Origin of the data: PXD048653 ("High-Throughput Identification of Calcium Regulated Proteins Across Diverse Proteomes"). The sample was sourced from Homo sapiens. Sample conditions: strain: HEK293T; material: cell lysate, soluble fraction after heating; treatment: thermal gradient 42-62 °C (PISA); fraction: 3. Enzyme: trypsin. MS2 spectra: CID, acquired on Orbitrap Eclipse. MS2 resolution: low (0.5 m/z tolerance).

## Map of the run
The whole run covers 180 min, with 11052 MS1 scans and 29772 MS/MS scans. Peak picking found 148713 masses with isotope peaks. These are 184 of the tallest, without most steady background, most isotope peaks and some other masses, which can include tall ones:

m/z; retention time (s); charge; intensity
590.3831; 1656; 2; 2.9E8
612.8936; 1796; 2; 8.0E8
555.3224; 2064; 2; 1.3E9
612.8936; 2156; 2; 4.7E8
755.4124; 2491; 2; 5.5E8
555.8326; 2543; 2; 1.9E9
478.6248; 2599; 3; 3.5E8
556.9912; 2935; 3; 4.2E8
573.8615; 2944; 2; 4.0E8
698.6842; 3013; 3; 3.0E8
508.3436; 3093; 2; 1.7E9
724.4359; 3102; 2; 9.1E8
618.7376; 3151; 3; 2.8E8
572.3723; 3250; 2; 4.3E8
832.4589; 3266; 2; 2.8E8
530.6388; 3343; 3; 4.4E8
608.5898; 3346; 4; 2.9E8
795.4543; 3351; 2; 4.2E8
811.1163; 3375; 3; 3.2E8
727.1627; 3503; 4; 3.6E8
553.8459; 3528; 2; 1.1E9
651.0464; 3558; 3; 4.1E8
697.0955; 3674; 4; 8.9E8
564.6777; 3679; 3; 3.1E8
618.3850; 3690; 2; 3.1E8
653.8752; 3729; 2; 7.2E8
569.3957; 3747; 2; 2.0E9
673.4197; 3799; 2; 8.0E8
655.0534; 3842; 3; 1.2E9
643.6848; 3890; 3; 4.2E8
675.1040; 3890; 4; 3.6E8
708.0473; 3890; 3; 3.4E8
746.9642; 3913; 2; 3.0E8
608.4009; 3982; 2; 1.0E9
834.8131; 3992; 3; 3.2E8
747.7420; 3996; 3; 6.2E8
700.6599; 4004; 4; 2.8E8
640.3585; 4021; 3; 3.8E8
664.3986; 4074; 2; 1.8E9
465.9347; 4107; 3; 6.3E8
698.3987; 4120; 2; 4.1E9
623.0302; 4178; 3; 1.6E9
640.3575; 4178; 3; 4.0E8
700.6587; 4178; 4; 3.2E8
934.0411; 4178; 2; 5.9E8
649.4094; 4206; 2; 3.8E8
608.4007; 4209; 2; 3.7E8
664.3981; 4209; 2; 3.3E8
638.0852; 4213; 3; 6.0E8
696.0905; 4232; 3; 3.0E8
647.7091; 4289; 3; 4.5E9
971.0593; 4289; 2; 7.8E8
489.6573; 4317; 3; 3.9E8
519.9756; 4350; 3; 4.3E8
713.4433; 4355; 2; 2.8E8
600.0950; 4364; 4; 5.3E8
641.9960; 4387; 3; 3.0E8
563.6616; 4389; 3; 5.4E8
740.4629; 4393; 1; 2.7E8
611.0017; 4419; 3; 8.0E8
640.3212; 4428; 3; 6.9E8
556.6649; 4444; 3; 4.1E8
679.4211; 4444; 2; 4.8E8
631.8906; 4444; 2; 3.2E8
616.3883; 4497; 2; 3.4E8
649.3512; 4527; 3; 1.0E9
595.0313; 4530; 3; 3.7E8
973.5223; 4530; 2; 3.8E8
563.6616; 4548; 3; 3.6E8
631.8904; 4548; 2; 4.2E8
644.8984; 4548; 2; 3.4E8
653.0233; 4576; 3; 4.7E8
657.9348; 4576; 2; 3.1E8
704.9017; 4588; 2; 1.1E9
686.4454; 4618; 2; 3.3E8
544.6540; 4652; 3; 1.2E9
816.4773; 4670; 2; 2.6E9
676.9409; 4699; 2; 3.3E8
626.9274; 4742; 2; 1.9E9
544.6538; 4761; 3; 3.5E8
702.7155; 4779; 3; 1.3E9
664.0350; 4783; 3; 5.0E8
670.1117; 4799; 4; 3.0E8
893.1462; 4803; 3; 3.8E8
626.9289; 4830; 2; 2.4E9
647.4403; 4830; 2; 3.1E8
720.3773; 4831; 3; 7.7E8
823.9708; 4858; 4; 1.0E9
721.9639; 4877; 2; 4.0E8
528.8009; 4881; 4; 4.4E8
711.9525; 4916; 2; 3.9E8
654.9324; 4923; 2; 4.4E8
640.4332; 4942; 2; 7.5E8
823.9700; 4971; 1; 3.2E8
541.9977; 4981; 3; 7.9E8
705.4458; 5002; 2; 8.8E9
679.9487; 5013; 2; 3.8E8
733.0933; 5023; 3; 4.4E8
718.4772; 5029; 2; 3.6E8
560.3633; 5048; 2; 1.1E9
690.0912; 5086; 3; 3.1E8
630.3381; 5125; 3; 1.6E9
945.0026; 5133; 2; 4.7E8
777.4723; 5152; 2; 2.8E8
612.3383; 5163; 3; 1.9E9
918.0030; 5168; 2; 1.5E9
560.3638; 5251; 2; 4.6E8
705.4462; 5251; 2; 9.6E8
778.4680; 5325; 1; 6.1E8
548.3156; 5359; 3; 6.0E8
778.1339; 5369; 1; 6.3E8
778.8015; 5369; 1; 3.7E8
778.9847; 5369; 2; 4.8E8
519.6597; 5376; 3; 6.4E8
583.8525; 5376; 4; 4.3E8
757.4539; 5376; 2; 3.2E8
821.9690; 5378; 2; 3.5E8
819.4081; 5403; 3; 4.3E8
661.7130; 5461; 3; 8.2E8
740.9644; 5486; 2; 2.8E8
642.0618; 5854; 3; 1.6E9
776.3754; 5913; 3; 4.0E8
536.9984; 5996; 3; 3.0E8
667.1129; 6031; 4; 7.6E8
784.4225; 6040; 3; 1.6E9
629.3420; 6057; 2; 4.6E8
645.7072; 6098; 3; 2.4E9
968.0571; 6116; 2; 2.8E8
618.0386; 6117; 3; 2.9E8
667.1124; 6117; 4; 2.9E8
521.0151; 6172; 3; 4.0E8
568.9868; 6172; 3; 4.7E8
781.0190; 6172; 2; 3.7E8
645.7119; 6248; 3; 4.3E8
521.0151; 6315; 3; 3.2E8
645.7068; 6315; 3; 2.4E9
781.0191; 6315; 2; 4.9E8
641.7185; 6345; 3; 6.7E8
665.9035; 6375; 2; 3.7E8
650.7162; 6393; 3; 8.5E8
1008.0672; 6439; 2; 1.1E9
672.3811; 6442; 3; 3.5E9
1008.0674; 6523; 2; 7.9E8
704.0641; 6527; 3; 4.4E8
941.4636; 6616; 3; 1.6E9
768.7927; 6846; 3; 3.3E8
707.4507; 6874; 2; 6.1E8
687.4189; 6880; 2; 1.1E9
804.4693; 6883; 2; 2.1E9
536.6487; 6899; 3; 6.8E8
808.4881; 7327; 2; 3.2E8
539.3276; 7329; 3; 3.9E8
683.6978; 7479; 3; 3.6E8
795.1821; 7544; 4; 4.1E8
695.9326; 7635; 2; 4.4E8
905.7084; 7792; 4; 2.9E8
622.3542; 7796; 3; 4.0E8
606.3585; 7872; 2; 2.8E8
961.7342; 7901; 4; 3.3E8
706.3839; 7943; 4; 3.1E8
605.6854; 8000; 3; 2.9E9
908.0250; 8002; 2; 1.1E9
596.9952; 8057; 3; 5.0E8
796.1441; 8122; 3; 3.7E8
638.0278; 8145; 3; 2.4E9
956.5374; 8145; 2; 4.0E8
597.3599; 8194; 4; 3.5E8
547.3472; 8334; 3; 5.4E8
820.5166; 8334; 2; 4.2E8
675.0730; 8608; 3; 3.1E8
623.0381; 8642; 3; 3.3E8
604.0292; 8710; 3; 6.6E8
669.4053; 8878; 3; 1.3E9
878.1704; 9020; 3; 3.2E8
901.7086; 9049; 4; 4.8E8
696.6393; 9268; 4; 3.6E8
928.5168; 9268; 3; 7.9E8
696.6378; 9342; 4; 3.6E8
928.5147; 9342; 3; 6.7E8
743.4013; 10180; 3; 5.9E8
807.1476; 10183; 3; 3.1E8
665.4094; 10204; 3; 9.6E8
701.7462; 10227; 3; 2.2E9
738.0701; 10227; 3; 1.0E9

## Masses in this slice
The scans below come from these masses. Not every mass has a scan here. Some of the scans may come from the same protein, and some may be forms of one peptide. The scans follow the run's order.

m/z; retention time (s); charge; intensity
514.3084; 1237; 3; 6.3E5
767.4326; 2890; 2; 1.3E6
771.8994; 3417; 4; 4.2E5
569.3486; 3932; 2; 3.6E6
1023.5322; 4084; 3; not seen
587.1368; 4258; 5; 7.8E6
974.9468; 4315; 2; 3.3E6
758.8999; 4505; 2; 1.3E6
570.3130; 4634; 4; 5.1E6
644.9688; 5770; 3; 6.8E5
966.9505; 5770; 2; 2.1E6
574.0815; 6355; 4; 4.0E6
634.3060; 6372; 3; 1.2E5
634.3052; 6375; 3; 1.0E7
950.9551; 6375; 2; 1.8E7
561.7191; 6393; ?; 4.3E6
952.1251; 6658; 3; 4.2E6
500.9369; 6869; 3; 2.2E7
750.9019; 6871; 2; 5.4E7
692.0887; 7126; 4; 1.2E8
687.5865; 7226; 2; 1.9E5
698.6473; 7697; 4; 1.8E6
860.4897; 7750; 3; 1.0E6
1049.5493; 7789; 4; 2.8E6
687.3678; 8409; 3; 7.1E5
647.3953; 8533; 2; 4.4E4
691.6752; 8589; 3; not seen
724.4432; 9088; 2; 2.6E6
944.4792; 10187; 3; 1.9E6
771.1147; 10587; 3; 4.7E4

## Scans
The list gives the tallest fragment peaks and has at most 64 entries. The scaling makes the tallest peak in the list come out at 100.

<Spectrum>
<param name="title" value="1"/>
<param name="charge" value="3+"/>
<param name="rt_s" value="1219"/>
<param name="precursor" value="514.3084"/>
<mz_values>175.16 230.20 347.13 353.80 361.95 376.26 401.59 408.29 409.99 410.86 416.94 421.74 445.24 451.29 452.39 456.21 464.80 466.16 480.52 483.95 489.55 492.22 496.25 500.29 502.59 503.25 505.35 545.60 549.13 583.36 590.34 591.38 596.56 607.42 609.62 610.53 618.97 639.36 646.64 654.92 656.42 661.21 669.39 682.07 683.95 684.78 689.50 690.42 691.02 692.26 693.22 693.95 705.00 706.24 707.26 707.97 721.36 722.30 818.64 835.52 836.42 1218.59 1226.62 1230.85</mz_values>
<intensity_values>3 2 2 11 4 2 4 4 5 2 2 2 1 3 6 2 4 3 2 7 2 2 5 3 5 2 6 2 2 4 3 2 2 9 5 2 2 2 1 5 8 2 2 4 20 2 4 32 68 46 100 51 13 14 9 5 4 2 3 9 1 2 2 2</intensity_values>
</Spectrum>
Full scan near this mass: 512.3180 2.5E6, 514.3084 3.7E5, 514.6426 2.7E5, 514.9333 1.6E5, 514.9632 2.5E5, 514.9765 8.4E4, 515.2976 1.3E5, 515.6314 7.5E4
Matches:
1. (+304.21)-AC(+57.02)AVEVK(+304.21)R (0.90)
Annotated peaks:
b_7++: 683.95
b_4+ or y_3+: 706.24
b_4++ or y_3++: 353.80
y_4+ or b_5+: 835.52
y_2+: 607.42
y_3-NH3+: 689.50
y_7++: 583.36
y_1+: 175.16

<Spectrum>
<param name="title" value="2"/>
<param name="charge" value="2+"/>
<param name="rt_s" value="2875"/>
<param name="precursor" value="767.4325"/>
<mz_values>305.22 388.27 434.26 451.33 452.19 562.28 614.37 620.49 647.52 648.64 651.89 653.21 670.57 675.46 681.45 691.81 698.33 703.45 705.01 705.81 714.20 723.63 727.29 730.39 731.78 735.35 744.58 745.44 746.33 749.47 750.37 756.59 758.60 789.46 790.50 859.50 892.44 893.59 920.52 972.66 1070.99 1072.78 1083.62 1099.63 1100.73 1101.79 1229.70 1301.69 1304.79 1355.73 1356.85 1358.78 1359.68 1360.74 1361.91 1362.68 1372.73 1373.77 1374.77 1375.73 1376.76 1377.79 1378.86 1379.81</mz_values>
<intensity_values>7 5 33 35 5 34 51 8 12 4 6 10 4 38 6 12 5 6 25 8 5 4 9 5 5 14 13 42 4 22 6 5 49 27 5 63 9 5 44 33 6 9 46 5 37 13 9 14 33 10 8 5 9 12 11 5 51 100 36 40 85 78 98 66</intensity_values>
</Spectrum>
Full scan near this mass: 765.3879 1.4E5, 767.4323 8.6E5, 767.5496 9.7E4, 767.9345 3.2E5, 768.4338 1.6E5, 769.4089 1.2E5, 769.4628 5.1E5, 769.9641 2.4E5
Matches:
1. (+304.21)-EQINMYK(+304.21) (0.99)
Annotated peaks:
y_4+: 859.50
y_2+: 614.37
parent-H2O++: 758.60
b_6+: 1083.62
b_5+: 920.52
y_3+: 745.44
b_3+: 675.46
y_6+: 1100.73
y_1+: 451.33
b_2+: 562.28
y_5+: 972.66
b_1+: 434.26
b_4+: 789.46
y_6+ iso1: 1101.79
a_3+: 647.52
b_4+ iso1: 790.50
y_1+ iso1: 452.19
y_3+ iso1: 746.33

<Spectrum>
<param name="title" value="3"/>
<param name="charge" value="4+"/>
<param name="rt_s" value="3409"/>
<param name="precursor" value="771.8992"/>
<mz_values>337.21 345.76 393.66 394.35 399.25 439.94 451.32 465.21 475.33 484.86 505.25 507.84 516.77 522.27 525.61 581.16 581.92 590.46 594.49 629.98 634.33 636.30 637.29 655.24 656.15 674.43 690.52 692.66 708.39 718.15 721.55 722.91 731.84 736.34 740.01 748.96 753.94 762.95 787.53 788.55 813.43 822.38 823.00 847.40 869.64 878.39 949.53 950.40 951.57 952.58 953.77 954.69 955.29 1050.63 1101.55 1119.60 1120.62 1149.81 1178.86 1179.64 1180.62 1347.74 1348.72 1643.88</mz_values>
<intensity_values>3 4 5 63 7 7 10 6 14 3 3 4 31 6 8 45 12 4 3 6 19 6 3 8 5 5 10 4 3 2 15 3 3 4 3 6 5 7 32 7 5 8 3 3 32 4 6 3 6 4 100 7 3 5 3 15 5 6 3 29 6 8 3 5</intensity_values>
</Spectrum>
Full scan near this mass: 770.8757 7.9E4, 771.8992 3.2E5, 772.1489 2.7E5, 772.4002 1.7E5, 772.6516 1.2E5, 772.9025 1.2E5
Matches:
1. (+304.21)-AEEPM(+15.99)ATEPAPAGAPGDLGSQPPAAK(+304.21) (0.99)
Annotated peaks:
y_18++: 953.77
y_5++: 394.35
y_16++: 869.64
y_5+: 787.53
b_8+: 1179.64
b_3+: 634.33
y_12++: 721.55
b_6++: 475.33
y_4+: 690.52
y_1+: 451.32
b_10+: 1347.74
b_14++: 822.38
y_5+ iso1: 788.55
b_8+ iso1: 1180.62
b_6+: 949.53
y_2+: 522.27
b_21++: 1149.81
b_7+: 1050.63
b_14-H2O++: 813.43
b_14+: 1643.88
b_5+: 878.39
y_4++: 345.76
b_2+: 505.25
b_6+ iso1: 950.40
b_10+ iso1: 1348.72

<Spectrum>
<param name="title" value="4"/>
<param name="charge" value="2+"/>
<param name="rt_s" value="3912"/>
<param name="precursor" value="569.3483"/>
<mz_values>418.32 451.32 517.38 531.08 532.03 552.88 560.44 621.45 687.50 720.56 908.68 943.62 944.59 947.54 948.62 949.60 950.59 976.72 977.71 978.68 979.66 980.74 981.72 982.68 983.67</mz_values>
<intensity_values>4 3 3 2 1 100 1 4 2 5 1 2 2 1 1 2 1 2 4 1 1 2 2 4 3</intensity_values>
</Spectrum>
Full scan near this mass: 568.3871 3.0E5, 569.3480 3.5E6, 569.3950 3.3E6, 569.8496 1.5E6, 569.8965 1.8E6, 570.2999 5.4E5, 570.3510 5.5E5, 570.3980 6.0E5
Matches: none found

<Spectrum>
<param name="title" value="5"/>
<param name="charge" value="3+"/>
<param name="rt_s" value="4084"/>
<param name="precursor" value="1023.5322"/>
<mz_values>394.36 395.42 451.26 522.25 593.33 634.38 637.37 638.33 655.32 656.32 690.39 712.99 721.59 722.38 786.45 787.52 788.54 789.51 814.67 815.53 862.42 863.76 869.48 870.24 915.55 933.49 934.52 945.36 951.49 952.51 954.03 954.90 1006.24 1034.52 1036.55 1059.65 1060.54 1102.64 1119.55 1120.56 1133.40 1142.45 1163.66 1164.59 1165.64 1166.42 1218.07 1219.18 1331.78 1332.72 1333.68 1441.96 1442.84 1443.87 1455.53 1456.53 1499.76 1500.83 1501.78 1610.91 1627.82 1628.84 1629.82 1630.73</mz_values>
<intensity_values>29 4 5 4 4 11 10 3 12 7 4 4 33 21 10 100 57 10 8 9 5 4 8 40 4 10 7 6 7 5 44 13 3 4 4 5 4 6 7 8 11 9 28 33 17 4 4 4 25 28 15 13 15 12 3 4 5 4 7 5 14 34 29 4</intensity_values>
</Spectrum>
Against scan 3, the neutral mass is about 15.99 Da lighter. Recurring here: that scan's b_3+, y_1+, y_2+, y_4+, y_5+, y_5++, y_12++ and y_16++. Moved by the same mass: scan 3's b_5+ to 862.42, b_6+ to 933.49, b_7+ to 1034.52, b_8+ to 1163.66, b_10+ to 1331.78.
Matches:
1. (+304.21)-AEEPMATEPAPAGAPGDLGSQPPAAK(+304.21) (0.99)
Annotated peaks:
y_5+: 787.52
y_5+ iso1: 788.54
y_12++: 721.59
y_5++: 394.36
b_8+: 1163.66
b_10+: 1331.78
y_12+ iso1: 1442.84
b_14+: 1627.82
y_12+: 1441.96
b_3+: 634.38
b_6+: 933.49
y_16++: 869.48
b_14++: 814.67
b_6+ iso1: 934.52
b_5+: 862.42
b_12+: 1499.76
y_8+: 1059.65
y_1+: 451.26
y_4+: 690.39
b_12+ iso1: 1500.83
y_6+: 915.55
y_8+ iso1: 1060.54
y_2+: 522.25
y_3+: 593.33
y_23++: 1218.07
b_7+: 1034.52

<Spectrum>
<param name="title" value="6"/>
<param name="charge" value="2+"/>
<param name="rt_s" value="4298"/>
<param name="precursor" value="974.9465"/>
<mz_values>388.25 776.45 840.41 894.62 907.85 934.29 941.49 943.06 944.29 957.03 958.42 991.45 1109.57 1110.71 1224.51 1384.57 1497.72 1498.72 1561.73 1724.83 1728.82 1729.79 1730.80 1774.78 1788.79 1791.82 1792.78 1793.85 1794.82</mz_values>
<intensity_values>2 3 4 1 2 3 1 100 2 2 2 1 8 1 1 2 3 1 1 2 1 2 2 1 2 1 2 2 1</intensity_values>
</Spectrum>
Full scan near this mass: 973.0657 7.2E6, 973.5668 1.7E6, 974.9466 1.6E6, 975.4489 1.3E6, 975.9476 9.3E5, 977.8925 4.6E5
Matches:
1. (+304.21)-M(+15.99)LC(+57.02)DTW(+31.99)C(+57.02)IEAAAR (0.35)
2. none of these (0.65)
Annotated peaks:
y_9+: 1109.57
b_4+: 840.41
y_12+: 1497.72
y_4+: 388.25
b_9+: 1561.73
b_5+: 941.49
y_12+ iso1: 1498.72
b_12+: 1774.78
y_9+ iso1: 1110.71

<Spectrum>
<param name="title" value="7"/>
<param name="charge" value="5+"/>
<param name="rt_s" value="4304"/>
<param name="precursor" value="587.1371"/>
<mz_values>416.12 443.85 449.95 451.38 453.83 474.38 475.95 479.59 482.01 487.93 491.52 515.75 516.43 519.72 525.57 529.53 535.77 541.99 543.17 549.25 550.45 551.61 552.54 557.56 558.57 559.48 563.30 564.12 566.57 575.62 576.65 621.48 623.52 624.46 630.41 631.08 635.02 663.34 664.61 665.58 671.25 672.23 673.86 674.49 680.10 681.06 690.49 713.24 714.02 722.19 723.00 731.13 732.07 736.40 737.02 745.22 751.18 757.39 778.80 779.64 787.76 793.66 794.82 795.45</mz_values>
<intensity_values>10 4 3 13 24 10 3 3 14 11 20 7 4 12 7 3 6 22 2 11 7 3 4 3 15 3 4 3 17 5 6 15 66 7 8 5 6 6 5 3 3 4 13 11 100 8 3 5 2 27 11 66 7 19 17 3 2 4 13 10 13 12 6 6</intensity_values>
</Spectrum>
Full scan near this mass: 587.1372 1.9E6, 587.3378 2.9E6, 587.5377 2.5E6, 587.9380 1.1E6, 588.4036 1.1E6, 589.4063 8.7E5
Matches:
1. (+304.21)-TK(+304.21)DEYLINSQTTEHIVK(+304.21) (0.99)
Annotated peaks:
b_6++: 680.10
y_10++: 731.13
b_5++: 623.52
b_4++: 541.99
b_7++: 736.40
y_7++: 566.57
y_11++: 787.76
y_9++: 673.86
y_1+: 451.38
b_8++: 793.66
y_8++: 630.41

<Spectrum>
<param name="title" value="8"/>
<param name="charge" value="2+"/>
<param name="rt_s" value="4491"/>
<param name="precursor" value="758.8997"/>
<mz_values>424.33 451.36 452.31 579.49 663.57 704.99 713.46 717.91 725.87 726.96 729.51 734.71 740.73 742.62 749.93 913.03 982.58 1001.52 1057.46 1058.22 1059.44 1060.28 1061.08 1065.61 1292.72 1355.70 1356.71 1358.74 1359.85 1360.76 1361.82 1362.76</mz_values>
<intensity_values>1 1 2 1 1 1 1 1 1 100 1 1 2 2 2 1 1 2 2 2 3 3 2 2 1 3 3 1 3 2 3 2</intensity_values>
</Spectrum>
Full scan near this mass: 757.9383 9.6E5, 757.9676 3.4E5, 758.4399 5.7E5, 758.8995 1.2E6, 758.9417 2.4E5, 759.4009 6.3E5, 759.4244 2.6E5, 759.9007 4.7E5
Matches:
1. (+304.21)-FGM(+15.99)AAALAGTMR (0.75)
2. none of these (0.25)
Annotated peaks:
b_4+: 726.96
b_1+: 452.31

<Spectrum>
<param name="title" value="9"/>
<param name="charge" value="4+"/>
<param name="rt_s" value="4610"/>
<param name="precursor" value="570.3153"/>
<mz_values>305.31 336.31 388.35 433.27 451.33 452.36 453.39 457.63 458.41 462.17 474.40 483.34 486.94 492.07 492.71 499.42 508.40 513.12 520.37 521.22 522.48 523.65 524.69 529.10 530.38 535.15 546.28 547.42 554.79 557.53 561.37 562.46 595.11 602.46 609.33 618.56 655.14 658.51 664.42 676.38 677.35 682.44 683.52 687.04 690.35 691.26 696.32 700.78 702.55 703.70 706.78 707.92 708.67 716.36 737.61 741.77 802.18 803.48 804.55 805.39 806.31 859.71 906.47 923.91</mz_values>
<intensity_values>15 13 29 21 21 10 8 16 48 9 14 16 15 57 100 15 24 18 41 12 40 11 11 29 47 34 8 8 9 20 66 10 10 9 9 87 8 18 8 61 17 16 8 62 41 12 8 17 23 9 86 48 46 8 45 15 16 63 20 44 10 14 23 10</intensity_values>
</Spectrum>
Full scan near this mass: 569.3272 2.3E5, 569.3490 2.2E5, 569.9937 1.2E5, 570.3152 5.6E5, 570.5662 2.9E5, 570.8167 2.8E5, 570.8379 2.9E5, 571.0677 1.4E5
Matches:
1. (+304.21)-QQDETHK(+304.21)LESWLR (0.99)
Annotated peaks:
y_7++: 618.56
y_4+ or b_2+: 561.37
y_6+: 803.48
y_8++: 687.04
b_3+: 676.38
y_9+++: 492.07
y_8+++: 458.41
b_8+++: 530.38
y_9++: 737.61
b_4+: 805.39
y_5+: 690.35
b_6++: 522.48
y_10+++: 535.15
b_5+: 906.47
b_1+: 433.27
y_6+ iso1: 804.55
b_3+ iso1: 677.35
y_10++: 802.18
y_3+: 474.40
y_11++ or b_9++: 859.71
y_5+ iso1: 691.26
b_4+ iso1: 806.31

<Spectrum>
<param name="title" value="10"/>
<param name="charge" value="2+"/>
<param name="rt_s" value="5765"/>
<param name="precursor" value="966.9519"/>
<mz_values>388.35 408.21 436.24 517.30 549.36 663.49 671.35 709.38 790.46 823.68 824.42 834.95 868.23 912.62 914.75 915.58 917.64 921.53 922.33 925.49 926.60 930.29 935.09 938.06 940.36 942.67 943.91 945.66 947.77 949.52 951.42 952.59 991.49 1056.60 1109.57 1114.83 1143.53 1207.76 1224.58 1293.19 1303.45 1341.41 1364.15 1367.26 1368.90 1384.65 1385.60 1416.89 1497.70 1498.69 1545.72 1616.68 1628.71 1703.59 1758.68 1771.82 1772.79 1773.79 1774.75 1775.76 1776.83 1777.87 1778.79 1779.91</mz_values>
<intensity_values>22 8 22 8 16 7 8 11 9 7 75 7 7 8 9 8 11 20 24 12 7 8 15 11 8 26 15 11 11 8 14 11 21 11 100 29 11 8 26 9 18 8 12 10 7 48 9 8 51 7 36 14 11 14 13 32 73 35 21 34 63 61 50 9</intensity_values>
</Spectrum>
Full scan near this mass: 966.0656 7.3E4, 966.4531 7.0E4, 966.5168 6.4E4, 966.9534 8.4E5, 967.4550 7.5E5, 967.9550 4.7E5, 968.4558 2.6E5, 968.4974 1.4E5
Matches:
1. (+304.21)-MLC(+57.02)DTW(+31.99)C(+57.02)IEAAAR (0.90)
Annotated peaks:
y_9+: 1109.57
b_4+: 824.42
y_12+: 1497.70
y_11+: 1384.65
b_9+: 1545.72
y_10+: 1224.58
b_1+: 436.24
y_4+: 388.35
y_8-NH3+: 991.49
b_7+: 1303.45
b_2+: 549.36
b_10+: 1616.68
b_12+: 1758.68
b_5+: 925.49
b_6+: 1143.53
b_3+: 709.38
y_7+: 790.46
y_11+ iso1: 1385.60
a_1+: 408.21
y_5+: 517.30
y_12+ iso1: 1498.69
b_5+ iso1: 926.60

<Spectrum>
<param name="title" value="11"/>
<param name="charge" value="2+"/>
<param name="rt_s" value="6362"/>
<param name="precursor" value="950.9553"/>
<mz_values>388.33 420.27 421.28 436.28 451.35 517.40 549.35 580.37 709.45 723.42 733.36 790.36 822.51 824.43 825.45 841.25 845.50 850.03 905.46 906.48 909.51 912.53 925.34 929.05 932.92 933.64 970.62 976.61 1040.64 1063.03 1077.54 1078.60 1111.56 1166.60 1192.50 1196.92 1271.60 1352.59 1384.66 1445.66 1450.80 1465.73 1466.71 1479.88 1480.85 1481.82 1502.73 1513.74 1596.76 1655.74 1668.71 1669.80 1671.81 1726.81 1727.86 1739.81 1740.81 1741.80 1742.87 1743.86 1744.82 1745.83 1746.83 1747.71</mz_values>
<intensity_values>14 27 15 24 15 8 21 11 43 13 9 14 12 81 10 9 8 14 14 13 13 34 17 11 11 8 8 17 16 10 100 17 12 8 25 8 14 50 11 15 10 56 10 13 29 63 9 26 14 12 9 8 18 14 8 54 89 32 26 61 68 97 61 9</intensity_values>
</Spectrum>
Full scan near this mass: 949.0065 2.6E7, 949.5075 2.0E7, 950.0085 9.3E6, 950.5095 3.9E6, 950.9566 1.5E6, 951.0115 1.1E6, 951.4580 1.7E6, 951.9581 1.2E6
Compared with scan 10, the neutral mass is about 31.99 Da lighter. Shared peaks include that scan's b_1+, b_2+, b_3+, b_4+, b_5+, y_4+, y_5+ and y_7+. Shifted by that mass: that scan's b_6+ to 1111.56, b_7+ to 1271.60, b_9+ to 1513.74, b_12+ to 1726.81, y_9+ to 1077.54.
Matches:
1. (+304.21)-MLC(+57.02)DTWC(+57.02)IEAAAR (0.99)
Annotated peaks:
y_9+: 1077.54
b_4+: 824.43
y_12+: 1465.73
y_11+: 1352.59
b_3+: 709.45
b_9+: 1513.74
y_10+: 1192.50
b_1+: 436.28
b_2+: 549.35
y_9+ iso1: 1078.60
y_8+: 976.61
b_5+: 925.34
b_7+: 1271.60
y_7+: 790.36
y_4+: 388.33
b_12+: 1726.81
b_6+: 1111.56
b_11+: 1655.74
b_8+: 1384.66
y_12+ iso1: 1466.71
b_4+ iso1: 825.45
y_12++: 733.36
y_5+: 517.40
b_12+ iso1: 1727.86

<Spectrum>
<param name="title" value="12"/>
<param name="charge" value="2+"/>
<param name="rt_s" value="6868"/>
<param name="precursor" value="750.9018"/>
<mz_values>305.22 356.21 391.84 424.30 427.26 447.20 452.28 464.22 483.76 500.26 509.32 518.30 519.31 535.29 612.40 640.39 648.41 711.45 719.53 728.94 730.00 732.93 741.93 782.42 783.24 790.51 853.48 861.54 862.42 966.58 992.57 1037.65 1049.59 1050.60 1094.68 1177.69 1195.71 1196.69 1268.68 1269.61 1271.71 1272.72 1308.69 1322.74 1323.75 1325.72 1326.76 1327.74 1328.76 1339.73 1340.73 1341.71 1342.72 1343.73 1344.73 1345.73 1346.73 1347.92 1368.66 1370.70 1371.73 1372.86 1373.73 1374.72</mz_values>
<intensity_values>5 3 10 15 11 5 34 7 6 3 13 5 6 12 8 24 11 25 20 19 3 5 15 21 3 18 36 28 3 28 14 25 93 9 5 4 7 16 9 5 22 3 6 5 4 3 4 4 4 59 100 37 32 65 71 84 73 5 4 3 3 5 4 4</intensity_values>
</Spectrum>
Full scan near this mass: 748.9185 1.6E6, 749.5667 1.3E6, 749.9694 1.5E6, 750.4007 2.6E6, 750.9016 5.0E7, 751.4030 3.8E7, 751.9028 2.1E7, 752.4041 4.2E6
Matches:
1. (+304.21)-FGMAAALAGTMR (0.99)
Annotated peaks:
y_11+: 1049.59
b_6+: 853.48
b_1+: 452.28
b_7+: 966.58
y_9+: 861.54
b_4+: 711.45
b_8+: 1037.65
b_3+: 640.39
b_5+: 782.42
y_7+: 719.53
y_8+: 790.51
a_1+: 424.30
parent-H2O++: 741.93
y_10+: 992.57
b_2+: 509.32
y_5+: 535.29
y_6+: 648.41
y_11+ iso1: 1050.60
a_3+: 612.40
b_10+: 1195.71
y_4+: 464.22
b_11-H2O+: 1308.69
y_5-NH3+: 518.30
b_9+: 1094.68
y_4-NH3+: 447.20
b_11+: 1326.76
b_11+ iso1: 1327.74
b_10-H2O+: 1177.69
y_9+ iso1: 862.42
b_5+ iso1: 783.24

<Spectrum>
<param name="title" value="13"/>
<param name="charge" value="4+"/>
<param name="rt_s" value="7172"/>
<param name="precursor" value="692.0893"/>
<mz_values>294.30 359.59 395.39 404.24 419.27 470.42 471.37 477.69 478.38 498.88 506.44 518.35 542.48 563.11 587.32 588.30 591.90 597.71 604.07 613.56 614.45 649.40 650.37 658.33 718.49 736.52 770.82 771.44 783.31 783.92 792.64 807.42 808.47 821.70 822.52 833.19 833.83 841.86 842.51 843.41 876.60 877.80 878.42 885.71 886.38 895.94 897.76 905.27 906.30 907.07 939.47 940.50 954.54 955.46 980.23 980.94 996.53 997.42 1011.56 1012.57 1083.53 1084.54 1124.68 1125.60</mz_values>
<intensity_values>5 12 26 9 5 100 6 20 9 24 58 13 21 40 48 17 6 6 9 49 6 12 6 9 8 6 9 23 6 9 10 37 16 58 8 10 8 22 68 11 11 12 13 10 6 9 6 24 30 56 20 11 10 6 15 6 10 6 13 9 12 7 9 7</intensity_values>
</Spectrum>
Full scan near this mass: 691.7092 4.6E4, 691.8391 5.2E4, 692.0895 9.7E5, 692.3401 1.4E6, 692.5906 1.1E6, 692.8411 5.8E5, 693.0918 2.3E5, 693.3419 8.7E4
Matches:
1. (+304.21)-NVMSAFGLTDDQVSGPPSAPAEDR (0.99)
Annotated peaks:
y_9++: 470.42
y_8+: 842.51
y_16++: 821.70
b_7++: 506.44
b_9++: 613.56
y_5+: 587.32
b_5+: 807.42
y_10++: 498.88
b_13++: 841.86
y_11++: 542.48
y_9+: 939.47
y_5+ iso1: 588.30
b_5+ iso1: 808.47
y_19++: 980.23
b_7+: 1011.56
b_2+: 518.35
b_3+: 649.40
y_11+: 1083.53
y_17++: 877.80
y_9+ iso1: 940.50
b_14-H2O++: 876.60
y_8+ iso1: 843.41
b_12++: 792.64
y_10+: 996.53
b_13-H2O++: 833.19
b_14++: 885.71
b_6+: 954.54
b_7+ iso1: 1012.57
y_15++: 770.82
b_8+ or y_22++: 1124.68
y_6+: 658.33
b_4-H2O+: 718.49
y_11+ iso1: 1084.54
b_4+: 736.52
y_10+ iso1: 997.42
b_6+ iso1: 955.46
b_3+ iso1: 650.37
y_12++: 591.90
y_5++: 294.30

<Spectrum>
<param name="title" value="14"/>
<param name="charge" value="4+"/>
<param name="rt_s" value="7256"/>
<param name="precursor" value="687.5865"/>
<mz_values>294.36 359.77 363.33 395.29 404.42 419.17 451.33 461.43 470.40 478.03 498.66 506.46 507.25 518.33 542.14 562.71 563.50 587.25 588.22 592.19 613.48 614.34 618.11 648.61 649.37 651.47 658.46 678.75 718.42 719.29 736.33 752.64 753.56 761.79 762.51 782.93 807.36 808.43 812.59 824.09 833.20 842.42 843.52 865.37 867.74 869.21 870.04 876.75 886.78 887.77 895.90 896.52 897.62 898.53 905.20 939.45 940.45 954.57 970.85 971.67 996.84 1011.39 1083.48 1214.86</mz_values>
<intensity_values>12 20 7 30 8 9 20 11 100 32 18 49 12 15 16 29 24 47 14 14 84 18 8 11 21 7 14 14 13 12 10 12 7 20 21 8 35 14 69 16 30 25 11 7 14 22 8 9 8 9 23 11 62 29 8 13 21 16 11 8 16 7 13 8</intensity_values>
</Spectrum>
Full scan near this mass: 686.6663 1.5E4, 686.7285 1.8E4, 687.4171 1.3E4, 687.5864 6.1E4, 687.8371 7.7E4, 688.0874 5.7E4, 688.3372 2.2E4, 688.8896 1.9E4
Matches:
1. (+304.21)-NVMSAFGLTD(-18.01)DQVSGPPSAPAEDR (0.40)
2. (+304.21)-NVMSAFGLTDD(-18.01)QVSGPPSAPAEDR (0.40)
3. (+304.21)-NVMSAFGLT(-18.01)DDQVSGPPSAPAEDR (0.10)
Same sequence; the site is what is uncertain.
Annotated peaks for the first candidate:
y_9++: 470.40
b_9++: 613.48
y_16++: 812.59
y_18++: 897.62
b_7++: 506.46
y_5+: 587.25
b_5+: 807.36
b_6++: 478.03
b_13++: 833.20
y_8+: 842.42
b_15-H2O++: 895.90
y_17++: 869.21
b_3+: 649.37
y_15++: 761.79
b_6+: 954.57
b_13-H2O++: 824.09
b_2+: 518.33
y_6+: 658.46
y_5+ iso1: 588.22
b_5+ iso1: 808.43
y_9+: 939.45
y_11+: 1083.48
b_4-H2O+: 718.42
y_5++: 294.36
y_8+ iso1: 843.52
y_19++: 970.85
b_4+: 736.33
b_14++: 876.75
y_3+: 419.17
b_15++: 905.20
b_5++: 404.42
b_7+: 1011.39

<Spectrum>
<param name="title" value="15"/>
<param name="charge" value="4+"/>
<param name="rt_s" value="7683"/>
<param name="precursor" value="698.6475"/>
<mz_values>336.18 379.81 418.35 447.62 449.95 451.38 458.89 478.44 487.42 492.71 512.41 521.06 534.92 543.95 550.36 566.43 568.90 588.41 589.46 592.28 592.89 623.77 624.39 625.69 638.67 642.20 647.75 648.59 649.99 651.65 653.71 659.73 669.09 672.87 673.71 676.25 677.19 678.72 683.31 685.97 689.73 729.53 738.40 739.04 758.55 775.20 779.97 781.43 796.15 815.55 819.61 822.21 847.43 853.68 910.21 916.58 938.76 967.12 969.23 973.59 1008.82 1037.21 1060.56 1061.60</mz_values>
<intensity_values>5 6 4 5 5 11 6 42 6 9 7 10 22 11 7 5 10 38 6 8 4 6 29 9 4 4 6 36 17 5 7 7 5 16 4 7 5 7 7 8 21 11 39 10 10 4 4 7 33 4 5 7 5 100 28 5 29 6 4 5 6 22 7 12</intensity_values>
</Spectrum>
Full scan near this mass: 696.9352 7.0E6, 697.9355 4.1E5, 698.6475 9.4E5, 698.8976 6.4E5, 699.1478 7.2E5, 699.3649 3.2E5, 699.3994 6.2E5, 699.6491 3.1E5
Matches:
1. (+304.21)-IGIIGGTGLDDPEILEGRTEK(+304.21) (0.99)
Annotated peaks:
y_12++: 853.68
y_10++: 738.40
b_3+: 588.41
y_11++: 796.15
y_14++: 938.76
y_13++: 910.21
y_17-H2O++: 1037.21
b_11-H2O++: 649.99
b_9++: 543.95
y_10-H2O++ or y_18-H2O+++: 729.53
y_1+: 451.38
b_5+: 758.55
y_7++: 568.90
y_8++: 625.69
y_10+++: 492.71
b_3+ iso1: 589.46
b_8+: 973.59
b_7+: 916.58
b_6+: 815.55
b_1+: 418.35

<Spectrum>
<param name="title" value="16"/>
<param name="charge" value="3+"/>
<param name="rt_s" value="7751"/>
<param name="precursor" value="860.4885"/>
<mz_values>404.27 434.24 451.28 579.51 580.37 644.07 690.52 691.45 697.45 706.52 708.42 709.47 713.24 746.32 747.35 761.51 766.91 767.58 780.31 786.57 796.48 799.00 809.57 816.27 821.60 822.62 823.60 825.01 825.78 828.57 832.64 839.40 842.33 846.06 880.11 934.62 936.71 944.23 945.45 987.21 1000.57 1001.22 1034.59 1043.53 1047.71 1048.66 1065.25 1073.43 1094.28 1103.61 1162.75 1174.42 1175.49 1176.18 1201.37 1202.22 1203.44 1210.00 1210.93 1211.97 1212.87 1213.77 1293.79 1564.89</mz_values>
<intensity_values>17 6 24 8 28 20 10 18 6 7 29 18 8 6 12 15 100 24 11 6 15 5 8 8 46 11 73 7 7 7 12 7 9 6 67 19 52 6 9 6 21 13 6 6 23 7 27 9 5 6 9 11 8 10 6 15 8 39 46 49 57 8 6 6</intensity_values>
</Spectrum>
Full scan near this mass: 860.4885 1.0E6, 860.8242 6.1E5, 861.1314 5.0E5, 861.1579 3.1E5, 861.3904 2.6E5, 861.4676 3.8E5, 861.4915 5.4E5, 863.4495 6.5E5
Matches:
1. (+304.21)-EYK(+304.21)QEMDLLLQEK(+304.21) (0.99)
Annotated peaks:
b_7++: 766.91
b_8++: 823.60
b_9++: 880.11
b_10++: 936.71
y_4+: 821.60
y_3+: 708.42
y_2+: 580.37
b_12++: 1065.25
y_1+: 451.28
y_6+: 1047.71
b_11++: 1000.57
b_5++: 644.07
y_5+: 934.62
y_3-NH3+: 691.45
y_4+ iso1: 822.62
y_3-H2O+: 690.52
y_7+: 1162.75
y_12++: 1073.43
y_6+ iso1: 1048.66
y_8+: 1293.79
b_1+: 434.24

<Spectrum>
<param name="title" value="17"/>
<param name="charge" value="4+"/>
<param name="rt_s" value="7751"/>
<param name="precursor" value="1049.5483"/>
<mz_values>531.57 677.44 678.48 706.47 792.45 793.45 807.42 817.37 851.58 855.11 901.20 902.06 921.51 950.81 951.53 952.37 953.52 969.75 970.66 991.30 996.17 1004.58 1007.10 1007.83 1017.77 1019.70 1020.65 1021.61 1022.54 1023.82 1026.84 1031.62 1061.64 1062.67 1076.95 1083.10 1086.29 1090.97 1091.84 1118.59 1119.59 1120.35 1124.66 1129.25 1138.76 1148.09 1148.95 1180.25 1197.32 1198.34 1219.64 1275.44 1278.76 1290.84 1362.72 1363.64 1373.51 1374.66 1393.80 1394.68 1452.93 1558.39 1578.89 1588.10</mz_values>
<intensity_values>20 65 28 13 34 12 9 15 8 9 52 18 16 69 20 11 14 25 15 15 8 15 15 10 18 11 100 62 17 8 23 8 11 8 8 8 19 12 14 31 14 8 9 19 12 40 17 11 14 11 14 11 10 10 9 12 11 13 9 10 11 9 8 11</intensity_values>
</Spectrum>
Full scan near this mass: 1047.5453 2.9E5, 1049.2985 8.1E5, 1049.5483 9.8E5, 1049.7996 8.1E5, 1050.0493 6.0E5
Matches:
1. (+304.21)-ERSTQIVEFMQRC(+57.02)ASHMQAIIQGFSYDLLK(+304.21) (0.50)
2. none of these (0.50)
Annotated peaks:
y_23-H2O+++ or b_14++: 1020.65
y_3+ or b_3+: 677.44
y_4+: 792.45
b_7+: 1118.59
b_7+ iso1: 1119.59
a_8+: 1219.64
y_9+: 1374.66
y_4+ iso1: 793.45
b_6+: 1019.70
b_9+: 1394.68

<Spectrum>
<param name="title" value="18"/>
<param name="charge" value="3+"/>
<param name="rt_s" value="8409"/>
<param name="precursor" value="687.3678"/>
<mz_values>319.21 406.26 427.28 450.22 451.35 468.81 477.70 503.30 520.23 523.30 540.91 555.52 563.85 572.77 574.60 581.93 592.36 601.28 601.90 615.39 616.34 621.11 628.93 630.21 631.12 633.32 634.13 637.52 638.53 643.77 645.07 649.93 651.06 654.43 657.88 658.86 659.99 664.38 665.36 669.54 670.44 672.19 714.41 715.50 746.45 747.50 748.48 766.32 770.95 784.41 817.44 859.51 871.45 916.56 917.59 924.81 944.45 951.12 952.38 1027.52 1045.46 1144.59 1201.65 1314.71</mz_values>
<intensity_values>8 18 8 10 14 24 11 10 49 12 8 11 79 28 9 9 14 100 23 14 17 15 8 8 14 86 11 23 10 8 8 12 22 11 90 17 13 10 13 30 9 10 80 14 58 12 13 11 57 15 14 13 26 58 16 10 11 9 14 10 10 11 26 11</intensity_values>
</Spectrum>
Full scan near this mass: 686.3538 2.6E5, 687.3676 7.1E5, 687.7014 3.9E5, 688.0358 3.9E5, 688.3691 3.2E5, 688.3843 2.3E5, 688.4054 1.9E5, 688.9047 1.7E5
Matches:
1. (+304.21)-FGQFC(+57.02)TVGILINSGSR (0.99)
Annotated peaks:
b_8++: 601.28
b_9++: 657.88
y_6+: 633.32
b_10++: 714.41
y_9+: 916.56
y_7+: 746.45
b_11++: 770.95
y_5+: 520.23
b_8+: 1201.65
b_13++: 871.45
b_3+: 637.52
y_4+: 406.26
y_6-NH3+: 616.34
y_9+ iso1: 917.59
b_4+: 784.41
y_6-H2O+: 615.39
b_8-H2O++: 592.36
y_8+: 859.51
y_7+ iso1: 747.50
b_7+: 1144.59
y_6+ iso1: 634.13
b_9+: 1314.71
b_5+: 944.45
b_3+ iso1: 638.53
b_6-H2O+: 1027.52
y_5-NH3+: 503.30
b_6+: 1045.46
y_3+: 319.21

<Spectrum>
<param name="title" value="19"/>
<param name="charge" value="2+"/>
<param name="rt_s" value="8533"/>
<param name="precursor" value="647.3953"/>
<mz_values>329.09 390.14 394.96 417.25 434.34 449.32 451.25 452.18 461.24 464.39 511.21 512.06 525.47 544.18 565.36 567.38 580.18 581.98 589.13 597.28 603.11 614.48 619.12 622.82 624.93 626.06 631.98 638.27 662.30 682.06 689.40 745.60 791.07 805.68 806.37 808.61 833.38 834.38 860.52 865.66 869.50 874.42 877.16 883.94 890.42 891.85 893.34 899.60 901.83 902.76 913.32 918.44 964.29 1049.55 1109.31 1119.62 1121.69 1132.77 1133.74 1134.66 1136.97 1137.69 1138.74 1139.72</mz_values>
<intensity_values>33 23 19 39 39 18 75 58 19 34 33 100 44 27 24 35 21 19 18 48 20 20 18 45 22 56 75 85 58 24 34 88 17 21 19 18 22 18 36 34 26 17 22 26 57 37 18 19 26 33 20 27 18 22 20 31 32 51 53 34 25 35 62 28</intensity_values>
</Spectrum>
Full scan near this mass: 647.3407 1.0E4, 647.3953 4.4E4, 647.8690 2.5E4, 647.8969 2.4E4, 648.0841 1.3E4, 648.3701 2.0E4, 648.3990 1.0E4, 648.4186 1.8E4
Matches:
1. (+304.21)-FLLNVLDR (0.55)
2. none of these (0.45)
Annotated peaks:
parent-H2O++: 638.27
b_7+: 1119.62
b_2+: 565.36

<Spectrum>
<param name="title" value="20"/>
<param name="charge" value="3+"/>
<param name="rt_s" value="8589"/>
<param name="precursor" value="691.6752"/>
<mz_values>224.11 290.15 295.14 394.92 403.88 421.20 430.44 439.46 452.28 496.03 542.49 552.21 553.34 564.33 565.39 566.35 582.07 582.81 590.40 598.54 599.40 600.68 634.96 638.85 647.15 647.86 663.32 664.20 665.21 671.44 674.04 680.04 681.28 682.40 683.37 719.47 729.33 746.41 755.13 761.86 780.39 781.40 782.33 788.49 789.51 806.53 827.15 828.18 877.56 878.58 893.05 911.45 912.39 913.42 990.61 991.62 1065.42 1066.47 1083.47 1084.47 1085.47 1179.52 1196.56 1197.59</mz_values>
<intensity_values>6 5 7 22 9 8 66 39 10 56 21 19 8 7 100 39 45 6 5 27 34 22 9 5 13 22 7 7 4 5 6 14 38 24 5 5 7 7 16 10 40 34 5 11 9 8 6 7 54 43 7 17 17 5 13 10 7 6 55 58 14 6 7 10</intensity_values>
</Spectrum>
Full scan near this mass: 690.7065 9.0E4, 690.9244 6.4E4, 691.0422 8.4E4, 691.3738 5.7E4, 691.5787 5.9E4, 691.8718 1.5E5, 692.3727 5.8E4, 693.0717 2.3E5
Matches:
1. (+304.21)-FIPGSALN(+0.98)GMVEMMDR (0.98)
Annotated peaks:
b_2+: 565.39
b_7++: 496.03
y_9+: 1083.47
b_6+: 877.56
b_9++: 582.07
y_6+: 780.39
b_2+ iso1: 566.35
b_6++: 439.46
y_5+: 681.28
y_9++: 542.49
y_4+: 552.21
y_7+: 911.45
y_14++: 755.13
b_7+: 990.61
b_5-H2O+: 788.49
b_12++: 761.86
b_1+: 452.28
b_7+ iso1: 991.62
b_5++: 403.88
y_3+: 421.20
b_5+: 806.53
y_5-H2O+: 663.32
y_10+: 1196.56
y_9-H2O+: 1065.42
b_13++: 827.15
y_10-NH3+: 1179.52
b_4+: 719.47
y_2+: 290.15

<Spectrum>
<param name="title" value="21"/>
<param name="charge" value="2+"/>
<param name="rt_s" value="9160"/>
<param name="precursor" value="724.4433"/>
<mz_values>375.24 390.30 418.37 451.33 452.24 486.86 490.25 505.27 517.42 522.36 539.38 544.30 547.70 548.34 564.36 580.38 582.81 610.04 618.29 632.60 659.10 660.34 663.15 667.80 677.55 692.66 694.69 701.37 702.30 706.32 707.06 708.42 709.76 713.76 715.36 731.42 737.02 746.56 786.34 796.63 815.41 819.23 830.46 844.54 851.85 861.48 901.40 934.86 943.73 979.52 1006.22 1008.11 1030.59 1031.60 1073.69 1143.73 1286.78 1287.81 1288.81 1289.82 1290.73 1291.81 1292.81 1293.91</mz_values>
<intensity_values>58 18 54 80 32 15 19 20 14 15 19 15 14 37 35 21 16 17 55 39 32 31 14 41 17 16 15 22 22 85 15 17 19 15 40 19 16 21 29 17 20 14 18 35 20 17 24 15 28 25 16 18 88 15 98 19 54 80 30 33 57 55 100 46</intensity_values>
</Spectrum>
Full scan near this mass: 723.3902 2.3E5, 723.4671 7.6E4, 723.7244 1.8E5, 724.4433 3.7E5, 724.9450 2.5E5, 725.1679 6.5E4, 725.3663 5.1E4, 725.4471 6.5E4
Matches:
1. (+304.21)-LSLLLNDISR (0.99)
Annotated peaks:
b_7+: 1073.69
y_9+: 1030.59
y_3+: 375.24
b_3+: 618.29
b_1+: 418.37
parent-H2O++: 715.36
b_5+: 844.54
b_2+: 505.27
y_4+: 490.25
b_4+: 731.42
y_7+: 830.46
a_1+: 390.30
y_9+ iso1: 1031.60

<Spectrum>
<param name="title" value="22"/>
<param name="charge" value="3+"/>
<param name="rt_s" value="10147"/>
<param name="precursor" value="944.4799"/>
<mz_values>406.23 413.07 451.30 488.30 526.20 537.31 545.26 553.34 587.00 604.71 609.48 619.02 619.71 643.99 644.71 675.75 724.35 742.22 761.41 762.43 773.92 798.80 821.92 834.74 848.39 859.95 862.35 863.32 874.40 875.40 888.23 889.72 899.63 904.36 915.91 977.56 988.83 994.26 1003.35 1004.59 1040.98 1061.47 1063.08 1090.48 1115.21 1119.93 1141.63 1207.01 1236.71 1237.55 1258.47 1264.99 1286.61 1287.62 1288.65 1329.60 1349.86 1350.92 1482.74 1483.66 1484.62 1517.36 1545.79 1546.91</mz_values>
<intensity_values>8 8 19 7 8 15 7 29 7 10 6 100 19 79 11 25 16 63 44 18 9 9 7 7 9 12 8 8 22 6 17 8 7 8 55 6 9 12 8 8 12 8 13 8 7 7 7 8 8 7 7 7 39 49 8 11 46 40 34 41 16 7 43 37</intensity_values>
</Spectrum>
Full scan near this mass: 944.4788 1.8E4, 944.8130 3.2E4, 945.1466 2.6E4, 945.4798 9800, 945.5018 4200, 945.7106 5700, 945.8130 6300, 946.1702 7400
Matches:
1. (+304.21)-TFPPDLNFLPVPGEELPEEC(+57.02)AR (0.90)
Annotated peaks:
b_8++: 619.02
y_11++: 643.99
y_13++: 742.22
b_9+: 1349.86
y_6+: 761.41
b_11+: 1545.79
b_9+ iso1: 1350.92
y_11+: 1286.61
b_11+ iso1: 1546.91
y_13+: 1482.74
b_2+: 553.34
y_7+: 874.40
y_6+ iso1: 762.43
b_21++: 1329.60
b_11++: 773.92
y_14++: 798.80
b_8+: 1236.71
b_5+: 862.35
y_8+: 1003.35
b_8+ iso1: 1237.55
b_12++: 821.92
b_6++: 488.30
y_7+ iso1: 875.40

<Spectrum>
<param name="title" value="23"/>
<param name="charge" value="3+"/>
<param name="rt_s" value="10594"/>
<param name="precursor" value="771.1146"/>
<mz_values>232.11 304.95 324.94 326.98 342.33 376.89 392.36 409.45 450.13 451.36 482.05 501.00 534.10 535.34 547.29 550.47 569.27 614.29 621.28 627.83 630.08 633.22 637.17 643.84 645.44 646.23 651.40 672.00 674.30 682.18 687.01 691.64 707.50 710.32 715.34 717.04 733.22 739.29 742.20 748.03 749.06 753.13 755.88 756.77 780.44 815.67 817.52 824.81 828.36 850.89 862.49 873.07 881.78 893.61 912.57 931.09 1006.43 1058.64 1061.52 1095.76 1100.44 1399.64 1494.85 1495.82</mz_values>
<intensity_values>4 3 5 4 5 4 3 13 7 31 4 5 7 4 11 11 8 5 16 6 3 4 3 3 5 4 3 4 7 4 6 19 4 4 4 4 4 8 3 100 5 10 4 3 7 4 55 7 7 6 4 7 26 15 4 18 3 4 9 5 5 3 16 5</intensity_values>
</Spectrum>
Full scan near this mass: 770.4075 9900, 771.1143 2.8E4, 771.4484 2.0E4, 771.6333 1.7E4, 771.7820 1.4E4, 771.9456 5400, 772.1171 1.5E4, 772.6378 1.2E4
Matches:
1. (+304.21)-DAAAFLLSC(+57.02)QIPGLVK(+304.21) (0.99)
Annotated peaks:
b_11++: 748.03
y_5+: 817.52
y_1+: 451.36
b_14++: 881.78
b_10++: 691.64
b_15++: 931.09
b_11+: 1494.85
b_6+: 893.61
y_5++: 409.45
y_2+: 550.47
b_8++: 547.29
b_5+: 780.44
b_11+ iso1: 1495.82
y_7+: 1058.64
a_1+: 392.36

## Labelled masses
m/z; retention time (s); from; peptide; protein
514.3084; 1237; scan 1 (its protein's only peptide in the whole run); (+304.21)-AC(+57.02)AVEVK(+304.21)R; NELFB (rests on one peptide)
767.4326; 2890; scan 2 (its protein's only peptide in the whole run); (+304.21)-EQINMYK(+304.21); RIGI (rests on one peptide)
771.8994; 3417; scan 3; (+304.21)-AEEPM(+15.99)ATEPAPAGAPGDLGSQPPAAK(+304.21); CLUH
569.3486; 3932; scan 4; unknown; -
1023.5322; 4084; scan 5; (+304.21)-AEEPMATEPAPAGAPGDLGSQPPAAK(+304.21); CLUH
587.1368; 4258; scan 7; (+304.21)-TK(+304.21)DEYLINSQTTEHIVK(+304.21); IARS2
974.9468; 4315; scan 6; (+304.21)-M(+15.99)LC(+57.02)DTW(+31.99)C(+57.02)IEAAAR (only a guess); ACADVL, if the peptide is right
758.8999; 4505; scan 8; (+304.21)-FGM(+15.99)AAALAGTMR (uncertain); ACADVL, if the peptide is right
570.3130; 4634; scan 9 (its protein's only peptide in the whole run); (+304.21)-QQDETHK(+304.21)LESWLR; TEX10 (rests on one peptide)
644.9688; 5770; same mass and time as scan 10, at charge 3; (+304.21)-MLC(+57.02)DTW(+31.99)C(+57.02)IEAAAR; ACADVL
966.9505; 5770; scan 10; (+304.21)-MLC(+57.02)DTW(+31.99)C(+57.02)IEAAAR; ACADVL
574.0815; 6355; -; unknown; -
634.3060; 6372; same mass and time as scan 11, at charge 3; (+304.21)-MLC(+57.02)DTWC(+57.02)IEAAAR; ACADVL
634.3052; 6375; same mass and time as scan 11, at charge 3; (+304.21)-MLC(+57.02)DTWC(+57.02)IEAAAR; ACADVL
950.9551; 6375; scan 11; (+304.21)-MLC(+57.02)DTWC(+57.02)IEAAAR; ACADVL
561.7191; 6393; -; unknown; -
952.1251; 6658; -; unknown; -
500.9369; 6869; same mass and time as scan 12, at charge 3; (+304.21)-FGMAAALAGTMR; ACADVL
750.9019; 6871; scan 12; (+304.21)-FGMAAALAGTMR; ACADVL
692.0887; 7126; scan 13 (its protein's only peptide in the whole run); (+304.21)-NVMSAFGLTDDQVSGPPSAPAEDR; TFG (rests on one peptide)
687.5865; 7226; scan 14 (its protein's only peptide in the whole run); (+304.21)-NVMSAFGLTD(-18.01)DQVSGPPSAPAEDR (site uncertain); TFG (rests on one peptide)
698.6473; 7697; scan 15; (+304.21)-IGIIGGTGLDDPEILEGRTEK(+304.21); MTAP
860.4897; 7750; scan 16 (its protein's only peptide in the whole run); (+304.21)-EYK(+304.21)QEMDLLLQEK(+304.21); ZC4H2 (rests on one peptide)
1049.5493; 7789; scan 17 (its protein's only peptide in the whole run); (+304.21)-ERSTQIVEFMQRC(+57.02)ASHMQAIIQGFSYDLLK(+304.21) (uncertain); TEX14, if the peptide is right (rests on one peptide)
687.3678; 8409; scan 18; (+304.21)-FGQFC(+57.02)TVGILINSGSR; PMPCA
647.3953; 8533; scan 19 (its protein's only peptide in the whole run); (+304.21)-FLLNVLDR (uncertain); LHX1 (or a close relative), if the peptide is right (rests on one peptide)
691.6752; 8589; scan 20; (+304.21)-FIPGSALN(+0.98)GMVEMMDR; IARS2
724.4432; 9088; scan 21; (+304.21)-LSLLLNDISR; TRIP13
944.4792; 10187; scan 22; (+304.21)-TFPPDLNFLPVPGEELPEEC(+57.02)AR; CLUH
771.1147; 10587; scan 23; (+304.21)-DAAAFLLSC(+57.02)QIPGLVK(+304.21); CLUH

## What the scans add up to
- Scans 3, 5, 22 and 23: 3 peptides of Clustered mitochondria protein homolog (CLUH, O75153). These scans cover residues 569-590, 745-760 and 1276-1301 of its 1309 residues.
- Scans 7 and 20: 2 peptides of Isoleucine--tRNA ligase, mitochondrial (IARS2, Q9NSE4). These scans cover residues 501-516 and 539-555 of its 1012 residues.
- Scans 10, 11 and 12: 2 peptides of Very long-chain specific acyl-CoA dehydrogenase, mitochondrial (ACADVL, P49748). These scans cover residues 342-353 and 601-613 of its 655 residues. Scans 6 and 8 may belong here too.